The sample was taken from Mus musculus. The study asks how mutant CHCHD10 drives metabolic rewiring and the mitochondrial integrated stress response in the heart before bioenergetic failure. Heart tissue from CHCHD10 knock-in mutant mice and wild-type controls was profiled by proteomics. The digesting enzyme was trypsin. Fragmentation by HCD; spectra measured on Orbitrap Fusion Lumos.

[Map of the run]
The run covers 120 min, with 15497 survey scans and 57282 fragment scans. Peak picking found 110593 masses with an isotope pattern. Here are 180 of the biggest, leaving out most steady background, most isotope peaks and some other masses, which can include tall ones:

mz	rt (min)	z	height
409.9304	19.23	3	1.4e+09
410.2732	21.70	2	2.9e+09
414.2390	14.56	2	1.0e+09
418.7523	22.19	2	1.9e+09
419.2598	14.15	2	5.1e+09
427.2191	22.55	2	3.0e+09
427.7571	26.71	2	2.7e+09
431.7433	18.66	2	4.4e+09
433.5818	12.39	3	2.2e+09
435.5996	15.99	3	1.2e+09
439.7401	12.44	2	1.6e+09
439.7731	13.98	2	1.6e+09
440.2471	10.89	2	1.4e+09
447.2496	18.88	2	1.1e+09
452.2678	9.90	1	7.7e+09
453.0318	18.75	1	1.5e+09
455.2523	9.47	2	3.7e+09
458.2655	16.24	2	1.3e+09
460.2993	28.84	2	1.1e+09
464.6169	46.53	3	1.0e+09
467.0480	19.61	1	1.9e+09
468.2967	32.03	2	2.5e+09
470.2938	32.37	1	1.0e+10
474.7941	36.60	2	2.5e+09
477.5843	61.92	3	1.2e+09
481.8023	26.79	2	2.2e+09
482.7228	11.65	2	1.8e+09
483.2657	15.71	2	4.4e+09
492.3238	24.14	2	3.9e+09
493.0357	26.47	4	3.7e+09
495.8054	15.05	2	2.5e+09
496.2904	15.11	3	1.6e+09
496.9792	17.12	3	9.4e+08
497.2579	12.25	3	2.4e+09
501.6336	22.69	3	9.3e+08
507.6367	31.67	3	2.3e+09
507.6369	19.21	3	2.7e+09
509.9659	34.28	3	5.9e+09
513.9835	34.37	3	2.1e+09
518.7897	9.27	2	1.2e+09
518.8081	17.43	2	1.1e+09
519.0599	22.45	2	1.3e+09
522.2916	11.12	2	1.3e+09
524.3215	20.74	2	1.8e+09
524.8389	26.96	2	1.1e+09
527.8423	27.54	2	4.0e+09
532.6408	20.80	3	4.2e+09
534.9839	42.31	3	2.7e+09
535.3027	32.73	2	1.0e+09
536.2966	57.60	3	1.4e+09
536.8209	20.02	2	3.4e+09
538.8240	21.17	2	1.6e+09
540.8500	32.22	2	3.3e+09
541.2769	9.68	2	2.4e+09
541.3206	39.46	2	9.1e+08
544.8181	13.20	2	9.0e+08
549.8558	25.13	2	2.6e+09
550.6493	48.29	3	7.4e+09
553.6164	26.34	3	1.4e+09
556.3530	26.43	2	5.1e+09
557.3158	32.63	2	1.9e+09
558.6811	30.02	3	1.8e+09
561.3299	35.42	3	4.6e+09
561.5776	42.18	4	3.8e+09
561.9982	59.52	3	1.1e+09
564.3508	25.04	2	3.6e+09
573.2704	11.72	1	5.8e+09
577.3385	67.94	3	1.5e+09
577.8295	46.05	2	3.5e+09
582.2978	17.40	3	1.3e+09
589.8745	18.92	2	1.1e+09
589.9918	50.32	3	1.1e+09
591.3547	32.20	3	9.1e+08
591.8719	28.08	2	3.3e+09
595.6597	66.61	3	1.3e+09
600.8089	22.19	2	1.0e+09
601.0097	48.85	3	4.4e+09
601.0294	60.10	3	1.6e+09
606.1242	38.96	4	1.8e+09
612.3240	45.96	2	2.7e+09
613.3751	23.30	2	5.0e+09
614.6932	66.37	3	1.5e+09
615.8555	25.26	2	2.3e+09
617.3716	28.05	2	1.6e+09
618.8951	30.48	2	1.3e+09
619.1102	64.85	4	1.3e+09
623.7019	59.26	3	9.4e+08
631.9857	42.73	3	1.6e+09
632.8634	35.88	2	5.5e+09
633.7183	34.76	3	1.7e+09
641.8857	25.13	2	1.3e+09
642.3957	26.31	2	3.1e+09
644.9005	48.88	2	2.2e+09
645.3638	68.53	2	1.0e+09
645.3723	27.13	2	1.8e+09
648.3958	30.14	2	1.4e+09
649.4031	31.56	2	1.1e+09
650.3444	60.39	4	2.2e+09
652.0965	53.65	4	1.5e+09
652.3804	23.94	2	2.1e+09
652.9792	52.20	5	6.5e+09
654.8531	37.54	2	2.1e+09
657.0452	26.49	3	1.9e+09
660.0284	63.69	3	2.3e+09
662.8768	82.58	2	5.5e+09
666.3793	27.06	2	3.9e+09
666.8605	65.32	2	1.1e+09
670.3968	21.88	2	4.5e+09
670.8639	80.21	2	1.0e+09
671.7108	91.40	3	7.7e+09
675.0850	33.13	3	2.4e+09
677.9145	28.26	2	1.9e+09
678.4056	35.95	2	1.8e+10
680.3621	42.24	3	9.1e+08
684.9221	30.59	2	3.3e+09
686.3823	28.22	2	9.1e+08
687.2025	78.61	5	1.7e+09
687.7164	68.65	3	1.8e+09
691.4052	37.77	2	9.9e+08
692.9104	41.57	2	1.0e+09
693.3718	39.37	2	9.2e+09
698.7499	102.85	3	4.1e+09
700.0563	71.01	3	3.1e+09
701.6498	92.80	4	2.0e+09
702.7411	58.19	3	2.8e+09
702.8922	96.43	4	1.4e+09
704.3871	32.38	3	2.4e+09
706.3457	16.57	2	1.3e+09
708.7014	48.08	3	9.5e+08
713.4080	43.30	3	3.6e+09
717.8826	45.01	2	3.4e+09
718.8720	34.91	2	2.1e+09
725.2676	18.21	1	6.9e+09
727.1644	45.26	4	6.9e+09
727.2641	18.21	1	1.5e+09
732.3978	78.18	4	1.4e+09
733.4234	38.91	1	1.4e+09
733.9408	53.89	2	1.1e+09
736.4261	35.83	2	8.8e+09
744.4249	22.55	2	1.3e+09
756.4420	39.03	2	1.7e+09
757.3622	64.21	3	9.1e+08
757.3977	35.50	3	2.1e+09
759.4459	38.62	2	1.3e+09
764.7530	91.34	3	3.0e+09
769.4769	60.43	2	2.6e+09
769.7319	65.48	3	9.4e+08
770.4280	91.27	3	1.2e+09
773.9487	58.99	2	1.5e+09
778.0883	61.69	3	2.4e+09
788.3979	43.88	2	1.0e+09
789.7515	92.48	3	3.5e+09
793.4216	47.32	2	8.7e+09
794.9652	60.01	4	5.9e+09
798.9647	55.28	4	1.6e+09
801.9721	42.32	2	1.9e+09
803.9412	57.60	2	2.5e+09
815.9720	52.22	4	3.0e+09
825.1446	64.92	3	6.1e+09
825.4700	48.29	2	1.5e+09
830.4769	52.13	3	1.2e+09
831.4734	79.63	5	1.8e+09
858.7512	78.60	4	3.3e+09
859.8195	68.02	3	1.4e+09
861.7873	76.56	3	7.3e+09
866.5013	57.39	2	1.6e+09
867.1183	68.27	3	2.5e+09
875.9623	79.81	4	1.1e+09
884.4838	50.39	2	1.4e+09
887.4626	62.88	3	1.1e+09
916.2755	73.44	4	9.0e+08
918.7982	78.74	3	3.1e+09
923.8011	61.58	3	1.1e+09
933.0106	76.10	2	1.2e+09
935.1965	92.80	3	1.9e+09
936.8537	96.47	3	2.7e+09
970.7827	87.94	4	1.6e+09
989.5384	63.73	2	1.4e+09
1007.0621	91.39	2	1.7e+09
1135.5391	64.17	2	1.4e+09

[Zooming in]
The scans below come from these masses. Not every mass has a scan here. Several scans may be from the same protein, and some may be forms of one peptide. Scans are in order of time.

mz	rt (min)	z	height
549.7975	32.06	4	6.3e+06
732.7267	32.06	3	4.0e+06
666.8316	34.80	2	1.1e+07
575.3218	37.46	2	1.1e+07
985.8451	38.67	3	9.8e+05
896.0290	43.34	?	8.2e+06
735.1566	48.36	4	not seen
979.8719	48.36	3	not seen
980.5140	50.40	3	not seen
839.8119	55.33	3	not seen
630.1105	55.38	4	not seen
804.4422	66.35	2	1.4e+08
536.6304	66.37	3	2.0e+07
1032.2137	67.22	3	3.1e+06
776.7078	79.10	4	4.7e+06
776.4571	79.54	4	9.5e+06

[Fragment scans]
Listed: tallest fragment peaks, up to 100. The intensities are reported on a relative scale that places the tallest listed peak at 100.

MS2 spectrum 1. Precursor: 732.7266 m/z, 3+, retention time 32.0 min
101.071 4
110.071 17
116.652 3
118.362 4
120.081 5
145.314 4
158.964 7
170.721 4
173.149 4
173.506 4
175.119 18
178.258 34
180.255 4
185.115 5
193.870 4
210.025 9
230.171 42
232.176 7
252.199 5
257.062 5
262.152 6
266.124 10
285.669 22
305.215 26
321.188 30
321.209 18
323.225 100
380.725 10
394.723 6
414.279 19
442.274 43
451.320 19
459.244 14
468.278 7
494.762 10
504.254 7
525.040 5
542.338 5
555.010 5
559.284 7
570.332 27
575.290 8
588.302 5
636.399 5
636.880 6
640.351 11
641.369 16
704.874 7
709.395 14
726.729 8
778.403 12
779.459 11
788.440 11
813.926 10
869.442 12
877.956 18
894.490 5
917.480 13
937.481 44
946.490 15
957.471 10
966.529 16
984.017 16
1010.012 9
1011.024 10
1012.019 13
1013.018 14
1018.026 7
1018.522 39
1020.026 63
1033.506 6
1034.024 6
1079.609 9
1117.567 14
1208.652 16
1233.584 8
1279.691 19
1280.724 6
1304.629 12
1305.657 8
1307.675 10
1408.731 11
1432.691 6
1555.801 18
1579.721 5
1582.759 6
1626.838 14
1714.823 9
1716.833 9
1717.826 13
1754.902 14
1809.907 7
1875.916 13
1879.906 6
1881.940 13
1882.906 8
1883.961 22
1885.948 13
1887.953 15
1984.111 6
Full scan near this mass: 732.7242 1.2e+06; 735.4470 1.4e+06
Candidate: unassigned

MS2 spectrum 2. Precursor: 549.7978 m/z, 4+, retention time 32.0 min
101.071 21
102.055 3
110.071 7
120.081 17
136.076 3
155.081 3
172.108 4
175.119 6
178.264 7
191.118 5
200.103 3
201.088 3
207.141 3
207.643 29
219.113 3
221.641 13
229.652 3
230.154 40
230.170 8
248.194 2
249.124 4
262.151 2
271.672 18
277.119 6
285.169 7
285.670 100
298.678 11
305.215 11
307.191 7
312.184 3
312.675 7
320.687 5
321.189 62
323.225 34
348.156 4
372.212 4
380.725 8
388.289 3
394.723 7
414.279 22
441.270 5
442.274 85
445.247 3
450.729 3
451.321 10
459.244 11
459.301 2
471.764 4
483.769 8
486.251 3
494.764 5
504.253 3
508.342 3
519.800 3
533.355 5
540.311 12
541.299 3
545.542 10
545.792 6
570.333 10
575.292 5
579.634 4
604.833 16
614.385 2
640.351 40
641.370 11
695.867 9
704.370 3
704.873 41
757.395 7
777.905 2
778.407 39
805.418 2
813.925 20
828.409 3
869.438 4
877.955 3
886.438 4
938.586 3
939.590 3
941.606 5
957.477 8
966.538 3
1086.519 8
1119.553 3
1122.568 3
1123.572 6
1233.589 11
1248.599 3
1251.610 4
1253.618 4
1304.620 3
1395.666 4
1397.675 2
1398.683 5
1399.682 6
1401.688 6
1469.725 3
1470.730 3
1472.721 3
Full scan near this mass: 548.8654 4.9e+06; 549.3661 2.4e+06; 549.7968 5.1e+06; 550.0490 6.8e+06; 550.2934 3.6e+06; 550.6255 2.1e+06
Candidate: no peptide assigned

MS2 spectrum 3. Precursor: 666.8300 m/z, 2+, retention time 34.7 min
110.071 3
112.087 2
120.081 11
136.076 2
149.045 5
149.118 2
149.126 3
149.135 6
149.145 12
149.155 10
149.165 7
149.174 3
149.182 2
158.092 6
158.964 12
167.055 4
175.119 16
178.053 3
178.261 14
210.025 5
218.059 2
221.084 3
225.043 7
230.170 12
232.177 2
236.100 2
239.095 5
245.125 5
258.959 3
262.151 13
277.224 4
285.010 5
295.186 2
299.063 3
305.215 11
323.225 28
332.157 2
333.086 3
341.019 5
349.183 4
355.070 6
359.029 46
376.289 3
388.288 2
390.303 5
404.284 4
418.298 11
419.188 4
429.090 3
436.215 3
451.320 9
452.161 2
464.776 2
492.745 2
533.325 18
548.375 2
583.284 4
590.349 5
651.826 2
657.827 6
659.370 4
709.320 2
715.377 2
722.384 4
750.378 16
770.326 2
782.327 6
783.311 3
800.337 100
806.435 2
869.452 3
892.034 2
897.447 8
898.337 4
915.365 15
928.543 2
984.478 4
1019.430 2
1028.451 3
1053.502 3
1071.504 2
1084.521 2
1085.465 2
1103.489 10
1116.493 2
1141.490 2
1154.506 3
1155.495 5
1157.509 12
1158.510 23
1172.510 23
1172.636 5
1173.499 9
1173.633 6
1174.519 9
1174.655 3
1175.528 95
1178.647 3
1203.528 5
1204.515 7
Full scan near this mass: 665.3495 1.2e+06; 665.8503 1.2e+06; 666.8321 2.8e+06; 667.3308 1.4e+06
Candidate: [+304.2071]-LDGC[+57.0215]FSSSR (99%)
From: Alpha-N-acetylgalactosaminidase (Naga, Q9QWR8)
Assignments: imm(R-NH3) = 112.087, imm(F) = 120.081, y(1)-NH3 = 158.092, y(1) = 175.119, y(2)-NH3 = 245.125, y(2) = 262.151, whole tag = 305.215, y(3)-NH3 = 332.157, internal-DGC[+57.0215] = 333.086, y(3) = 349.183, a(1) = 390.303, b(1) = 418.298, y(4)-NH3 = 419.188, y(4) = 436.215, internal-GC[+57.0215]FS = 452.161, b(2) = 533.325, y(5) = 583.284, b(3) = 590.349, p-H2O++ = 657.827, a(4) = 722.384, b(4) = 750.378, y(7)-H2O = 782.327, y(7)-NH3 = 783.311, y(7) = 800.337, a(5) = 869.452, b(5) = 897.447, y(8)-NH3 = 898.337, y(8) = 915.365, b(6) = 984.478, b(7)-H2O = 1053.502, b(7) = 1071.504

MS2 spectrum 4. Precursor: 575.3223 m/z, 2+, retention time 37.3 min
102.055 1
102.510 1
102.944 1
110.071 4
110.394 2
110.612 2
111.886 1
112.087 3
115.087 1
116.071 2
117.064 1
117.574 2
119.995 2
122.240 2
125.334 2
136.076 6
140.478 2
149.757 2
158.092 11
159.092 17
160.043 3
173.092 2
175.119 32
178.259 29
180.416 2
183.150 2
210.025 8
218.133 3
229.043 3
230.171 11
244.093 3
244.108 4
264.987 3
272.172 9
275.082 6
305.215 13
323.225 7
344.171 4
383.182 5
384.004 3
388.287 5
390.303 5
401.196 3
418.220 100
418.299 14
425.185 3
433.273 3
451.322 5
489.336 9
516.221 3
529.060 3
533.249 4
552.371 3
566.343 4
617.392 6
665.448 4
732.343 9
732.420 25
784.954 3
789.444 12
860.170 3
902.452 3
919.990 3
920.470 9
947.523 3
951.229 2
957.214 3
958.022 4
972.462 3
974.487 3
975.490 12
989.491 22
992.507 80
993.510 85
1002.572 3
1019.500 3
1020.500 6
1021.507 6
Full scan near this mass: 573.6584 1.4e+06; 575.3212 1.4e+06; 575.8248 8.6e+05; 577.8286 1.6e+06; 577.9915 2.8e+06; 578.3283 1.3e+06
Candidate: [+304.2071]-LAQDGWR (99%)
From: Alpha-N-acetylgalactosaminidase (Naga, Q9QWR8)
Assignments: imm(R-NH3) = 112.087, y(1)-NH3 = 158.092, imm(W) = 159.092, y(1) = 175.119, whole tag = 305.215, y(2)-NH3 = 344.171, a(1) = 390.303, y(3)-NH3 = 401.196, y(3) = 418.220, b(1) = 418.299, b(2) = 489.336, y(4)-NH3 = 516.221, y(4) = 533.249, b(3) = 617.392, y(6) = 732.343, b(4) = 732.420, b(5) = 789.444

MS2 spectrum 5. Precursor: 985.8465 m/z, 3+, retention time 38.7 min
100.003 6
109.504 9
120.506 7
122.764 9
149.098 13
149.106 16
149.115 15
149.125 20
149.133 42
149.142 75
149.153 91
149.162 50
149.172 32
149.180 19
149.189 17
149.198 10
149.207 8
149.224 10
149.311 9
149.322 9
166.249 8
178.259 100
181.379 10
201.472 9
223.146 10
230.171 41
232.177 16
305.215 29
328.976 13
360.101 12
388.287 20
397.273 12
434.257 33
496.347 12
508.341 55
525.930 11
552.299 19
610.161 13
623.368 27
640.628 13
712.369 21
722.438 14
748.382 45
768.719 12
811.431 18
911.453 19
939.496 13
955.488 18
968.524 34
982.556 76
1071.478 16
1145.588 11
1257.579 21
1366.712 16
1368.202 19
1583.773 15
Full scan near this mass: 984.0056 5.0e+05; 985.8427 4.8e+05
Candidate: [+304.2071]-EQADYC[+57.0215]VSHM[+15.9949]K[+304.2071]PYVDGK[+304.2071] (99%)
From: Spectrin alpha chain, non-erythrocytic 1 (Sptan1, P16546)
Assignments: whole tag = 305.215, b(1) = 434.257, y(2) = 508.341, y(3) = 623.368, y(4) = 722.438, b(4) = 748.382, b(5) = 911.453, y(6) = 982.556, b(6) = 1071.478, b(8) = 1257.579

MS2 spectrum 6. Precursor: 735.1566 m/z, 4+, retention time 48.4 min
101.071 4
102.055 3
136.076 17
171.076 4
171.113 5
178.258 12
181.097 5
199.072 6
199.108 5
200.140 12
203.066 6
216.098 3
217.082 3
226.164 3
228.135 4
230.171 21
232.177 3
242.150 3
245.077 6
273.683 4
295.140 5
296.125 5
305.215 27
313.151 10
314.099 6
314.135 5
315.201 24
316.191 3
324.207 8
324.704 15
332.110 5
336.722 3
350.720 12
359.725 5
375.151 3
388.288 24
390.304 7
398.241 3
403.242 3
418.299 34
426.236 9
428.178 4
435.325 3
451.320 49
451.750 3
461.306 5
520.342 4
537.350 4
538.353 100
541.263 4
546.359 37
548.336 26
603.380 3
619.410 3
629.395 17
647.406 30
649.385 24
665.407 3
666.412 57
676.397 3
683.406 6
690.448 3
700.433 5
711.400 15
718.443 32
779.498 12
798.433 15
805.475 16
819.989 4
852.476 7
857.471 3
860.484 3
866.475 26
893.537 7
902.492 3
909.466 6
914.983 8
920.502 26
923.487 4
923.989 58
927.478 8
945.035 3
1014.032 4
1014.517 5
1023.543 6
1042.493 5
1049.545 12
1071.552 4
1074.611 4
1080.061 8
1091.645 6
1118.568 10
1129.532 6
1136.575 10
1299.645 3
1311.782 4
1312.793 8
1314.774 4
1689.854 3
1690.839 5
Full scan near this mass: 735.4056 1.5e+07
Candidate: [+304.2071]-LQTASDESYK[+304.2071]DPTNIQSK[+304.2071] (99%)
From: Spectrin alpha chain, non-erythrocytic 1 (Sptan1, P16546)
Assignments: imm(Q) = 101.071, imm(E) = 102.055, imm(Y) = 136.076, internal-PT-CO = 171.113, internal-PT-H2O = 181.097, internal-ES-H2O = 199.072, internal-PT = 199.108, internal-NI-CO = 200.140, internal-SD = 203.066, internal-TN = 216.098, internal-ES = 217.082, y(1)++ = 226.164, internal-NI = 228.135, internal-IQ = 242.150, internal-DE = 245.077, internal-PTN-H2O = 295.140, internal-DPT-H2O = 296.125, whole tag = 305.215, internal-PTN = 313.151, internal-SDE-H2O = 314.099, internal-DPT = 314.135, y(3)-H2O++ = 324.704, internal-SDE = 332.110, internal-TASD = 375.151, a(1) = 390.304, b(1) = 418.299, internal-PTNI = 426.236, internal-DPTN = 428.178, y(1) = 451.320, y(2)-H2O = 520.342, y(2) = 538.353, b(2) = 546.359, internal-K[+304.2071]D = 548.336, a(3) = 619.410, b(3)-H2O = 629.395, b(3) = 647.406, y(3)-NH3 = 649.385, y(3) = 666.412, internal-SYK[+304.2071] = 683.406, a(4) = 690.448, b(4)-H2O = 700.433, internal-YK[+304.2071]D = 711.400, b(4) = 718.443, y(4) = 779.498, internal-SYK[+304.2071]D = 798.433, b(5) = 805.475, y(9)++ = 819.989, b(10)-H2O++ = 857.471, b(10)++ = 866.475, y(5) = 893.537, b(6)-H2O = 902.492, b(11)-H2O++ = 914.983, b(6) = 920.502, b(11)++ = 923.989, y(11)++ = 945.035, b(13)-H2O++ = 1014.032, b(13)-NH3++ = 1014.517, b(7) = 1049.545, b(14)-NH3++ = 1071.552, y(7)-NH3 = 1074.611, b(14)++ = 1080.061, y(7) = 1091.645, b(8)-H2O = 1118.568, b(8) = 1136.575, b(9) = 1299.645

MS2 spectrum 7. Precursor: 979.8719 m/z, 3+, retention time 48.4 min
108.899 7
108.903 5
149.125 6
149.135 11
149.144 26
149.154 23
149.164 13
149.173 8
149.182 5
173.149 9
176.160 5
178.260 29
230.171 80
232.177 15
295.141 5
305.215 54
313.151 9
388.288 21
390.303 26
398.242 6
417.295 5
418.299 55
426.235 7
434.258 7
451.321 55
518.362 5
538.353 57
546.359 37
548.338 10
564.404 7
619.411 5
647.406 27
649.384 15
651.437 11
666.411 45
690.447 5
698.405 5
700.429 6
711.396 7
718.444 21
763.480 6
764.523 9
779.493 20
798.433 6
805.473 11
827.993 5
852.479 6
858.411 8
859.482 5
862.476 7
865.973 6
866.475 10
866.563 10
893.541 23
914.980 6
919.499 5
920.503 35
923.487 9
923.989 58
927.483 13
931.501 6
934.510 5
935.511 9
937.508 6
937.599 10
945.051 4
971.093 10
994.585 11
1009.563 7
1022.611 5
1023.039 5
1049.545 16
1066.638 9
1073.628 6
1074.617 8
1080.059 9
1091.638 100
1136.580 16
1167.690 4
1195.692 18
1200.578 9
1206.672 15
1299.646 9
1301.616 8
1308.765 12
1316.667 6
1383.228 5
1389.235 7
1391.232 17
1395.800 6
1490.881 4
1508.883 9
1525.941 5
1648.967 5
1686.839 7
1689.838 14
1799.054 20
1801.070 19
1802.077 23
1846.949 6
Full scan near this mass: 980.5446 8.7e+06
Same neutral mass as scan 6, at another charge and at about the same time. Recurring here: that scan's b(11)++, b(14)++, y(1), y(2), y(3), y(4), y(5) and y(7).
Candidate: [+304.2071]-LQTASDESYK[+304.2071]DPTNIQSK[+304.2071] (99%)
From: Spectrin alpha chain, non-erythrocytic 1 (Sptan1, P16546)
Assignments: internal-PTN-H2O = 295.141, whole tag = 305.215, internal-PTN = 313.151, a(1) = 390.303, b(1) = 418.299, internal-PTNI = 426.235, y(1) = 451.321, a(2) = 518.362, y(2) = 538.353, b(2) = 546.359, internal-K[+304.2071]D = 548.338, a(3) = 619.411, b(3) = 647.406, y(3)-NH3 = 649.384, y(3) = 666.411, a(4) = 690.447, b(4)-H2O = 700.429, internal-YK[+304.2071]D = 711.396, b(4) = 718.444, y(4) = 779.493, internal-SYK[+304.2071]D = 798.433, b(5) = 805.473, b(10)++ = 866.475, y(5) = 893.541, b(11)-H2O++ = 914.980, b(6) = 920.503, b(11)++ = 923.989, y(6) = 994.585, y(12)++ = 1009.563, b(13)++ = 1023.039, b(7) = 1049.545, y(7)-H2O = 1073.628, y(7)-NH3 = 1074.617, b(14)++ = 1080.059, y(7) = 1091.638, b(8) = 1136.580, y(8) = 1206.672, b(9) = 1299.646

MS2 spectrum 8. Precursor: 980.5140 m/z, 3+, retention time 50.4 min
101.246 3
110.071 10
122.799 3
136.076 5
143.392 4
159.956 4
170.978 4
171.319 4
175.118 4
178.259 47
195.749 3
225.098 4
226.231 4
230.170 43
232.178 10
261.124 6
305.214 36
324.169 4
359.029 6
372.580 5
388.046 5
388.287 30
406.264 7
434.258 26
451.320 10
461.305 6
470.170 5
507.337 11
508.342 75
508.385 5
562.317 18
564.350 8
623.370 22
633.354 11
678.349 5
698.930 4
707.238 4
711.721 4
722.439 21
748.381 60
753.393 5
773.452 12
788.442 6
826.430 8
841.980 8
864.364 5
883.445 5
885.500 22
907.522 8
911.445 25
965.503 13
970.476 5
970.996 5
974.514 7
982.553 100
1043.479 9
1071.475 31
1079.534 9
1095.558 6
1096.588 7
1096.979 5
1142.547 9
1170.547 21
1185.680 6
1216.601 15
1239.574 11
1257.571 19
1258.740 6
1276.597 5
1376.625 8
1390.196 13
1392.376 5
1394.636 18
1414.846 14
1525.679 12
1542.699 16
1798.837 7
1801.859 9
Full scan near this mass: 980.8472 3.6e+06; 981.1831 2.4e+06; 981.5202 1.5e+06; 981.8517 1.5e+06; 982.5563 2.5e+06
Against scan 5, the neutral mass is about 16.00 Da lighter. The peaks in common include that scan's b(4), b(5), b(6), b(8), y(2), y(3), y(4) and y(6).
Candidate: [+304.2071]-EQADYC[+57.0215]VSHMK[+304.2071]PYVDGK[+304.2071] (99%)
From: Spectrin alpha chain, non-erythrocytic 1 (Sptan1, P16546)
Assignments: imm(H) = 110.071, imm(Y) = 136.076, internal-SH = 225.098, internal-PY = 261.124, whole tag = 305.214, internal-VSH = 324.169, a(1) = 406.264, b(1) = 434.258, y(1) = 451.320, y(2) = 508.342, b(2) = 562.317, internal-MK[+304.2071] = 564.350, y(3) = 623.370, b(3) = 633.354, y(7)-H2O++ = 698.930, y(4) = 722.439, b(4) = 748.381, y(8)++ = 773.452, internal-SHMK[+304.2071] = 788.442, y(9)++ = 841.980, a(5) = 883.445, y(5) = 885.500, b(5) = 911.445, p-H2O+++ = 974.514, y(6) = 982.553, a(6) = 1043.479, b(6) = 1071.475, y(13)++ = 1096.588, a(7) = 1142.547, b(7) = 1170.547, b(15)++ = 1216.601, b(8)-H2O = 1239.574, b(8) = 1257.571, b(9)-H2O = 1376.625, b(9) = 1394.636, y(7) = 1414.846, b(10) = 1525.679

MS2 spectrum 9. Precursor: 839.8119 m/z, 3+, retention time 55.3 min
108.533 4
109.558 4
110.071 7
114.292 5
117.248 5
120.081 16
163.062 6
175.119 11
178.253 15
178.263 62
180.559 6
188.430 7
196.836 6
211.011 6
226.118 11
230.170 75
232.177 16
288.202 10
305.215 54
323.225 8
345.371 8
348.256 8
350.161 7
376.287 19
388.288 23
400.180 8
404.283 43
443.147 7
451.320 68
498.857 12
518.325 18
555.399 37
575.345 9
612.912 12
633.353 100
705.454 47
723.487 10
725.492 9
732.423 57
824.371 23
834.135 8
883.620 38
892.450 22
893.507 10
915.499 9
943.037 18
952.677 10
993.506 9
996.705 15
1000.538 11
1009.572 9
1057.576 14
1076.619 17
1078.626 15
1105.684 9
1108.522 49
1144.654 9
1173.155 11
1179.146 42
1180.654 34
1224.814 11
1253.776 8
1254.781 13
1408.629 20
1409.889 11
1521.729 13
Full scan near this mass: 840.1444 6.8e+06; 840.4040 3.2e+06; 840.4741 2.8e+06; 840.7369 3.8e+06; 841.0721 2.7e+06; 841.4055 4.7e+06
Candidate: [+304.2071]-VNDVC[+57.0215]TN[+0.9840]GQDLIK[+304.2071]K[+304.2071] (99%)
From: Spectrin alpha chain, non-erythrocytic 1 (Sptan1, P16546)
Assignments: whole tag = 305.215, a(1) = 376.287, b(1) = 404.283, y(1) = 451.320, y(3)++ = 498.857, b(2) = 518.325, y(4)++ = 555.399, y(5)++ = 612.912, b(3) = 633.353, y(7)++ = 705.454, b(4) = 732.423, p-NH3+++ = 834.135, y(2) = 883.620, b(5) = 892.450, y(10)++ = 893.507, y(11)++ = 943.037, b(6) = 993.506, y(3) = 996.705, y(13)++ = 1057.576, b(7) = 1108.522, y(5) = 1224.814, b(10) = 1408.629, y(7) = 1409.889, b(11) = 1521.729

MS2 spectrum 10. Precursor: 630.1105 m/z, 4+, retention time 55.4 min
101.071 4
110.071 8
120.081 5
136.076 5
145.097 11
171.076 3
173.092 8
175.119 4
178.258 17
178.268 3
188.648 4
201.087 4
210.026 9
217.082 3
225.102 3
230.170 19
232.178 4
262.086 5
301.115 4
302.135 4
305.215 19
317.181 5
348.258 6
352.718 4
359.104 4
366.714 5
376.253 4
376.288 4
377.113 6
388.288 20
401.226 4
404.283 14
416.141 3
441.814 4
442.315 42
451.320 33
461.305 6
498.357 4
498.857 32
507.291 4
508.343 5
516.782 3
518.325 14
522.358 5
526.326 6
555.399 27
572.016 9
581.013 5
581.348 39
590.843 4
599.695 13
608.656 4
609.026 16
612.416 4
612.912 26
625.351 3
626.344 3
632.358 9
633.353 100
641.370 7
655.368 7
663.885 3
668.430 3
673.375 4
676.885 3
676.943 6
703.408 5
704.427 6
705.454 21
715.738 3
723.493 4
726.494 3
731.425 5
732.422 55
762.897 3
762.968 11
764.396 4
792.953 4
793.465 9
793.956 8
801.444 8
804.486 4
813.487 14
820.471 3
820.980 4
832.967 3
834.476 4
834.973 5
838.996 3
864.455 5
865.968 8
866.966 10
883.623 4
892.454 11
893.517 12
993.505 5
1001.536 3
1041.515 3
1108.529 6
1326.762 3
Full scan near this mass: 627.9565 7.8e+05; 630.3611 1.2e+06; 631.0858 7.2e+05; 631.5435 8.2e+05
Same neutral mass as scan 9, in a different charge state and at about the same time. Recurring here: scan 9's b(6), b(7), y(1), y(2), y(3)++, y(4)++, y(5)++ and y(7)++.
Candidate: [+304.2071]-VNDVC[+57.0215]TN[+0.9840]GQDLIK[+304.2071]K[+304.2071] (99%)
From: Spectrin alpha chain, non-erythrocytic 1 (Sptan1, P16546)
Assignments: imm(Q) = 101.071, internal-TN[+0.9840] = 217.082, internal-C[+57.0215]T = 262.086, internal-N[+0.9840]GQ = 301.115, whole tag = 305.215, internal-C[+57.0215]TN[+0.9840]-H2O = 359.104, a(1) = 376.288, internal-C[+57.0215]TN[+0.9840] = 377.113, b(1) = 404.283, internal-N[+0.9840]GQD = 416.141, y(2)++ = 442.315, y(1) = 451.320, y(3)++ = 498.857, b(2) = 518.325, y(4)++ = 555.399, y(5)++ = 612.912, b(3) = 633.353, y(6)-NH3++ = 668.430, y(6)++ = 676.943, a(4) = 704.427, y(7)++ = 705.454, b(4) = 732.422, y(8)++ = 762.968, y(9)-H2O++ = 804.486, y(9)++ = 813.487, a(5) = 864.455, y(2) = 883.623, b(5) = 892.454, b(6) = 993.505, b(7) = 1108.529

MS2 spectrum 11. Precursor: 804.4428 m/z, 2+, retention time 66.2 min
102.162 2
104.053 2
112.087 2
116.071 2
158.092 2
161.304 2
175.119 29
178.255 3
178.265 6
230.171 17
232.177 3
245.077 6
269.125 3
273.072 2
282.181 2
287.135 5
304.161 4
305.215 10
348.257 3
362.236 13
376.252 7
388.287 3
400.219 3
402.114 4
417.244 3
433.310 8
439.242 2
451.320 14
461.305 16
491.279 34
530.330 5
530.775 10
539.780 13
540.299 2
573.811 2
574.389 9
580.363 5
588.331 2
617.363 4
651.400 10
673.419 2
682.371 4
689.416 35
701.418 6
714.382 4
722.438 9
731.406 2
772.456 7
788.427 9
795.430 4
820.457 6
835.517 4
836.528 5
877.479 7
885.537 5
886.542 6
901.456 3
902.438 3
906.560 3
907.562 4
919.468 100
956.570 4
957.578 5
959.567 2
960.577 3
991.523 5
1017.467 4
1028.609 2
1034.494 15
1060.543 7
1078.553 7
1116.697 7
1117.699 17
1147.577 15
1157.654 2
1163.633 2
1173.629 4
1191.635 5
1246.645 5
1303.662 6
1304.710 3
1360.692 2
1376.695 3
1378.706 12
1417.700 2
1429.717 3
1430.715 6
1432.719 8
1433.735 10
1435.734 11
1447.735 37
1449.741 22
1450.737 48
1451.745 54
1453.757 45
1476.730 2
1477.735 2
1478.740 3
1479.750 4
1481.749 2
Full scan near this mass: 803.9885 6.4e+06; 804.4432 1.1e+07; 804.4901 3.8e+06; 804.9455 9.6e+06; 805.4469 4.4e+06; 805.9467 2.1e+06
Candidate: [+304.2071]-GVIDMGNSLIER (99%)
From: Spectrin alpha chain, non-erythrocytic 1 (Sptan1, P16546)
Assignments: imm(M) = 104.053, imm(R-NH3) = 112.087, y(1)-NH3 = 158.092, y(1) = 175.119, y(2)-NH3 = 287.135, y(2) = 304.161, whole tag = 305.215, b(1) = 362.236, y(3)-NH3 = 400.219, y(3) = 417.244, a(2) = 433.310, b(2) = 461.305, y(4) = 530.330, b(3) = 574.389, y(5) = 617.363, b(4) = 689.416, y(6)-NH3 = 714.382, y(6) = 731.406, y(7) = 788.427, p-H2O++ = 795.430, b(5) = 820.457, b(6) = 877.479, y(8)-H2O = 901.456, y(8)-NH3 = 902.438, y(8) = 919.468, b(7) = 991.523, y(9)-NH3 = 1017.467, y(9) = 1034.494, b(8)-H2O = 1060.543, b(8) = 1078.553, y(10) = 1147.577, b(9)-H2O = 1173.629, b(9) = 1191.635, y(11) = 1246.645, b(10) = 1304.710
Likely also present: [+304.2071]-ADPLALAAEK[+304.2071], 2+, precursor 803.99. Ions: y(1) = 451.320, b(2) = 491.279, y(2) = 580.363, b(3) = 588.331, y(3) = 651.400, b(4) = 701.418, y(4) = 722.438, b(5) = 772.456, y(5) = 835.517, b(6) = 885.537, y(6) = 906.560, b(7) = 956.570, y(8) = 1116.697

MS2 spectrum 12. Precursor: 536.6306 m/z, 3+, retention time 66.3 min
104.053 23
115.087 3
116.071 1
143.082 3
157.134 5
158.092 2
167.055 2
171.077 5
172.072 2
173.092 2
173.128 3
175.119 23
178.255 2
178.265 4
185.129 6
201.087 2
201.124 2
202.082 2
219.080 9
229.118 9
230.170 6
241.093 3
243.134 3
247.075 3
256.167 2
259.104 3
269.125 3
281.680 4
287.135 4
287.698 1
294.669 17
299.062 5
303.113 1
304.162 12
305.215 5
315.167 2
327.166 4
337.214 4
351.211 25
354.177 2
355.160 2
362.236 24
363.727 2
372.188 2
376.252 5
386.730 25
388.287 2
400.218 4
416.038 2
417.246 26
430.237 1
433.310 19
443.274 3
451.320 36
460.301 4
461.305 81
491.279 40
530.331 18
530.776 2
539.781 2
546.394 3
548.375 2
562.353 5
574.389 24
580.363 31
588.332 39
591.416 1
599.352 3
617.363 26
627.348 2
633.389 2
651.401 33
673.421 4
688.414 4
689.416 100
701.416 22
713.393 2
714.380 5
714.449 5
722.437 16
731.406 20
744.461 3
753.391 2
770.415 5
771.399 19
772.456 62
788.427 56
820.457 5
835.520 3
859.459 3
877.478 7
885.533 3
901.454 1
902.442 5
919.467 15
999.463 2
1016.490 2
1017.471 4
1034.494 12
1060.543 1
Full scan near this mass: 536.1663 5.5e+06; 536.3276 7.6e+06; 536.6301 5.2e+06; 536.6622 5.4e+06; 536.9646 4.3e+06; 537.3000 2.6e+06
The same neutral mass as scan 11, in a different charge state and at about the same time. Recurring here: scan 11's y(2), y(3), y(4), y(5), y(6), y(7), y(8) and y(9).
Candidate: [+304.2071]-GVIDMGNSLIER (99%)
From: Spectrin alpha chain, non-erythrocytic 1 (Sptan1, P16546)
Assignments: imm(M) = 104.053, y(1)-NH3 = 158.092, internal-GN = 172.072, internal-SL-CO = 173.128, y(1) = 175.119, internal-SL = 201.124, internal-NS = 202.082, internal-DM-CO = 219.080, internal-ID = 229.118, internal-GNS-H2O = 241.093, internal-IE = 243.134, internal-DM = 247.075, internal-GNS = 259.104, y(2)-NH3 = 287.135, internal-MGN = 303.113, y(2) = 304.162, whole tag = 305.215, internal-NSL = 315.167, b(1) = 362.236, internal-GNSL = 372.188, y(3)-NH3 = 400.218, y(3) = 417.246, a(2) = 433.310, b(2) = 461.305, y(4) = 530.331, a(3) = 546.394, b(3) = 574.389, y(5)-H2O = 599.352, y(5) = 617.363, b(4) = 689.416, y(6)-H2O = 713.393, y(6)-NH3 = 714.380, y(6) = 731.406, y(7)-H2O = 770.415, y(7)-NH3 = 771.399, y(7) = 788.427, b(5) = 820.457, b(6)-H2O = 859.459, b(6) = 877.478, y(8)-H2O = 901.454, y(8)-NH3 = 902.442, y(8) = 919.467, y(9)-H2O = 1016.490, y(9)-NH3 = 1017.471, y(9) = 1034.494, b(8)-H2O = 1060.543

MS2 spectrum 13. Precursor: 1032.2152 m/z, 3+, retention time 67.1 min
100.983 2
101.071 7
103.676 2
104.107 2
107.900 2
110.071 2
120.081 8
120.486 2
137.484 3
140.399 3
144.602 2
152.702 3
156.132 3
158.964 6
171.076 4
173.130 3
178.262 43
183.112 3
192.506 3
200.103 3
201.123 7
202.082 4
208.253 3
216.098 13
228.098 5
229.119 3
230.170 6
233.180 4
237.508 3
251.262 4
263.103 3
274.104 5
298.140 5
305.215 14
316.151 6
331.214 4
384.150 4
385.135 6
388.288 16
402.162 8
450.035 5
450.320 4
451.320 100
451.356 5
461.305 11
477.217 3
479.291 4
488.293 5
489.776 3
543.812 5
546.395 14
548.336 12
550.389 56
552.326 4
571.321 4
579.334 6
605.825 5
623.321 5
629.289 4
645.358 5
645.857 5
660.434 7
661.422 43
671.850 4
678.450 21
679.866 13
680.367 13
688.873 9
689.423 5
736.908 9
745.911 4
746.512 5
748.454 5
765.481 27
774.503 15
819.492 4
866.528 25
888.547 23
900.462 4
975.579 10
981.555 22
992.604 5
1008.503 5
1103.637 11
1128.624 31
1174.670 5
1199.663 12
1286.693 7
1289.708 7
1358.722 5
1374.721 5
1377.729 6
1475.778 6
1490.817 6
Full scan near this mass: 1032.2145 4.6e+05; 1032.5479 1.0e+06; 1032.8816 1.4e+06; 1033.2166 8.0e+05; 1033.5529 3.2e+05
Candidate: LK[+304.2071]DLNSQADSLMTSSAFDTSQVK[+304.2071] (99%)
From: Spectrin alpha chain, non-erythrocytic 1 (Sptan1, P16546)
Assignments: imm(Q) = 101.071, imm(F) = 120.081, internal-SL-CO = 173.130, internal-SL-H2O = 183.112, internal-QA = 200.103, internal-SL = 201.123, internal-NS = 202.082, internal-SQ = 216.098, internal-DL = 229.119, internal-FD = 263.103, internal-ADS = 274.104, internal-DSL-H2O = 298.140, whole tag = 305.215, internal-DSL = 316.151, b(3)++ = 331.214, internal-SQAD = 402.162, y(1) = 451.320, b(6)-H2O++ = 479.291, b(6)++ = 488.293, b(7)-NH3++ = 543.812, b(2) = 546.395, internal-K[+304.2071]D = 548.336, y(2) = 550.389, b(7)++ = 552.326, b(8)-NH3++ = 579.334, b(9)++ = 645.358, b(9)++ isotope = 645.857, y(3)-H2O = 660.434, b(3) = 661.422, y(3) = 678.450, b(10)-H2O++ = 679.866, b(10)-NH3++ = 680.367, b(10)++ = 688.873, b(11)-NH3++ = 736.908, a(4) = 746.512, y(4)-NH3 = 748.454, y(4) = 765.481, b(4) = 774.503, y(5) = 866.528, b(5) = 888.547, b(6) = 975.579, y(6) = 981.555, b(7) = 1103.637, y(7) = 1128.624, b(8) = 1174.670, y(8) = 1199.663, y(9) = 1286.693, b(9) = 1289.708, b(10)-H2O = 1358.722

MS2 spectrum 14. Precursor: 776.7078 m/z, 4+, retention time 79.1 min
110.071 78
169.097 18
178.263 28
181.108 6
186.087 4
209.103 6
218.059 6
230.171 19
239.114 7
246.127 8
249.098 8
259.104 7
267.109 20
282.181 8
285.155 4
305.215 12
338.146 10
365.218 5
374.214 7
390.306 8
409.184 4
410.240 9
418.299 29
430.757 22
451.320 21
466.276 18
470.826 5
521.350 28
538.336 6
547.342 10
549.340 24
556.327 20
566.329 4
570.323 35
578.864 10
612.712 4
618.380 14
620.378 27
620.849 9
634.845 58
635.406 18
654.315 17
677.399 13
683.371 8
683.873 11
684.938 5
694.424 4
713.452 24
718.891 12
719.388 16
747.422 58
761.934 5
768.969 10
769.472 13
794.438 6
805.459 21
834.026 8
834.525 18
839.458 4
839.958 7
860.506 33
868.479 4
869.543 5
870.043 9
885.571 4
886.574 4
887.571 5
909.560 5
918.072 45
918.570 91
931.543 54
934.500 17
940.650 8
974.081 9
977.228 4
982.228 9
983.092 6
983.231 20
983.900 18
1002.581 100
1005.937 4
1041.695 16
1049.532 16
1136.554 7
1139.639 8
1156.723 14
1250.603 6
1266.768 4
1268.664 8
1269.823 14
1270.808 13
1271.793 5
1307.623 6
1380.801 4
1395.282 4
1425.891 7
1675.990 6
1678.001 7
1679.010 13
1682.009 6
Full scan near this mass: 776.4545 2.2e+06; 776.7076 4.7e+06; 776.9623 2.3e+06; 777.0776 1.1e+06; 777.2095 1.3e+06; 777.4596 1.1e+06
Candidate: [+304.2071]-LEAELAAHEPAIQGVLDTGK[+304.2071]K[+304.2071] picked at isotope +1 (90%)
From: Spectrin alpha chain, non-erythrocytic 1 (Sptan1, P16546)
Assignments: imm(H) = 110.071, internal-PA = 169.097, internal-AH-CO = 181.108, internal-QG = 186.087, internal-AH = 209.103, internal-HE-CO = 239.114, internal-HE-H2O = 249.098, internal-HE = 267.109, internal-PAI = 282.181, internal-QGV = 285.155, whole tag = 305.215, internal-AHE = 338.146, a(1) = 390.306, internal-AAHE = 409.184, internal-PAIQ = 410.240, b(1) = 418.299, y(1) = 451.320, y(3)++ = 470.826, y(4)++ = 521.350, b(2) = 547.342, internal-PAIQGV = 566.329, b(8)++ = 570.323, y(5)++ = 578.864, b(3) = 618.380, b(9)++ = 634.845, y(6)++ = 635.406, b(10)++ = 683.371, b(10)++ isotope = 683.873, y(7)++ = 684.938, y(8)++ = 713.452, b(11)++ = 718.891, b(11)++ isotope = 719.388, b(4) = 747.422, y(9)-NH3++ = 768.969, y(9)-NH3++ isotope = 769.472, y(10)++ = 834.026, y(10)++ isotope = 834.525, b(13)++ = 839.458, b(13)++ isotope = 839.958, b(5) = 860.506, y(11)++ = 869.543, y(11)++ isotope = 870.043, y(12)-NH3++ = 909.560, y(12)++ = 918.072, y(12)++ isotope = 918.570, b(6) = 931.543, y(3) = 940.650, y(13)-NH3++ = 974.081, b(7) = 1002.581, y(4) = 1041.695, b(8) = 1139.639, y(5) = 1156.723, y(8) = 1425.891

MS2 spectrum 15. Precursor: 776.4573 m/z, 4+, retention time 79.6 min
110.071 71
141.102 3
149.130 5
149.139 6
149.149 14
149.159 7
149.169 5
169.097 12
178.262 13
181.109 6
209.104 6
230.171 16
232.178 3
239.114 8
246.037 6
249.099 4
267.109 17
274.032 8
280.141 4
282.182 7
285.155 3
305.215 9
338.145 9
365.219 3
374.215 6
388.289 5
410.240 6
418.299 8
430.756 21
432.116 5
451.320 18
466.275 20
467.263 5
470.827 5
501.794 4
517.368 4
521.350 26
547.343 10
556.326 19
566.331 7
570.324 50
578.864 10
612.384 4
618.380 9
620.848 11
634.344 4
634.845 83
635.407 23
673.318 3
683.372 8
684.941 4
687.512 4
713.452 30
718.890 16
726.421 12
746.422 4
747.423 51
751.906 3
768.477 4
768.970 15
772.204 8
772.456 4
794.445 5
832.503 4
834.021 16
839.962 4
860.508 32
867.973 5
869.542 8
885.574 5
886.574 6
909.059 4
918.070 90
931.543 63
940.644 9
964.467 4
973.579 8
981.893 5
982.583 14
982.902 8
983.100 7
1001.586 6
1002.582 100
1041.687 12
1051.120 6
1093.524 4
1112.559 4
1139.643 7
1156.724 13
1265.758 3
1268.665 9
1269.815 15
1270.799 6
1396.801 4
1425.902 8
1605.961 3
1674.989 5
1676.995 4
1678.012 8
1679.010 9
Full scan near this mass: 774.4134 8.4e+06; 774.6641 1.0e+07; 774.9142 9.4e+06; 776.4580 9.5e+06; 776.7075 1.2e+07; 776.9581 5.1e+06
Candidate: [+304.2071]-LEAELAAHEPAIQGVLDTGK[+304.2071]K[+304.2071] (99%)
From: Spectrin alpha chain, non-erythrocytic 1 (Sptan1, P16546)
Assignments: imm(H) = 110.071, internal-PA-CO = 141.102, internal-PA = 169.097, internal-AH-CO = 181.109, internal-AH = 209.104, internal-HE-CO = 239.114, internal-HE-H2O = 249.099, internal-HE = 267.109, internal-AAH = 280.141, internal-PAI = 282.182, internal-QGV = 285.155, whole tag = 305.215, internal-AHE = 338.145, internal-PAIQ = 410.240, b(1) = 418.299, y(1) = 451.320, internal-PAIQG = 467.263, y(3)++ = 470.827, y(4)++ = 521.350, b(2) = 547.343, internal-PAIQGV = 566.331, b(8)++ = 570.324, y(5)++ = 578.864, y(12)+++ = 612.384, b(3) = 618.380, b(9)++ = 634.845, y(6)++ = 635.407, b(10)++ = 683.372, y(7)++ = 684.941, y(8)++ = 713.452, b(11)++ = 718.890, b(4) = 747.423, y(9)-H2O++ = 768.477, y(9)-NH3++ = 768.970, p-NH3++++ = 772.204, p-NH3++++ isotope = 772.456, y(10)++ = 834.021, b(5) = 860.508, b(14)++ = 867.973, y(11)++ = 869.542, y(12)-H2O++ = 909.059, y(12)++ = 918.070, b(6) = 931.543, y(3) = 940.644, y(13)-H2O++ = 973.579, y(13)++ = 982.583, b(7) = 1002.582, y(4) = 1041.687, y(14)++ = 1051.120, b(8) = 1139.643, y(5) = 1156.724, y(6) = 1269.815, y(8) = 1425.902

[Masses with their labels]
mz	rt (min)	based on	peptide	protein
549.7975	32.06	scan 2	not assigned	-
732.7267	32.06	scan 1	not assigned	-
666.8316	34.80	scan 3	[+304.2071]-LDGC[+57.0215]FSSSR	Naga
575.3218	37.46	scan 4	[+304.2071]-LAQDGWR	Naga
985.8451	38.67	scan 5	[+304.2071]-EQADYC[+57.0215]VSHM[+15.9949]K[+304.2071]PYVDGK[+304.2071]	Sptan1
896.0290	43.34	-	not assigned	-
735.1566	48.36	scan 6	[+304.2071]-LQTASDESYK[+304.2071]DPTNIQSK[+304.2071]	Sptan1
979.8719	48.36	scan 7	[+304.2071]-LQTASDESYK[+304.2071]DPTNIQSK[+304.2071]	Sptan1
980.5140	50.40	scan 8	[+304.2071]-EQADYC[+57.0215]VSHMK[+304.2071]PYVDGK[+304.2071]	Sptan1
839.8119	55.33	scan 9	[+304.2071]-VNDVC[+57.0215]TN[+0.9840]GQDLIK[+304.2071]K[+304.2071]	Sptan1
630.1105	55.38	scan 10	[+304.2071]-VNDVC[+57.0215]TN[+0.9840]GQDLIK[+304.2071]K[+304.2071]	Sptan1
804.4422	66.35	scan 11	[+304.2071]-GVIDMGNSLIER	Sptan1
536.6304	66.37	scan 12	[+304.2071]-GVIDMGNSLIER	Sptan1
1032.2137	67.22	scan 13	LK[+304.2071]DLNSQADSLMTSSAFDTSQVK[+304.2071]	Sptan1
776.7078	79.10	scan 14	[+304.2071]-LEAELAAHEPAIQGVLDTGK[+304.2071]K[+304.2071] picked at isotope +1	Sptan1
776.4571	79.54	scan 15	[+304.2071]-LEAELAAHEPAIQGVLDTGK[+304.2071]K[+304.2071]	Sptan1

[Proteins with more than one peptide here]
- Scans 3 and 4: 2 peptides of Alpha-N-acetylgalactosaminidase (Naga, Q9QWR8). These scans cover residues 62-68 and 155-163 of its 415 residues.
- Scans 5, 6, 7, 8, 9, 10, 11, 12, 13, 14 and 15: 6 peptides of Spectrin alpha chain, non-erythrocytic 1 (Sptan1, P16546). These scans cover residues 1571-1588, 1608-1619, 1714-1736, 1809-1829, 1926-1939 and 2436-2452 of its 2472 residues.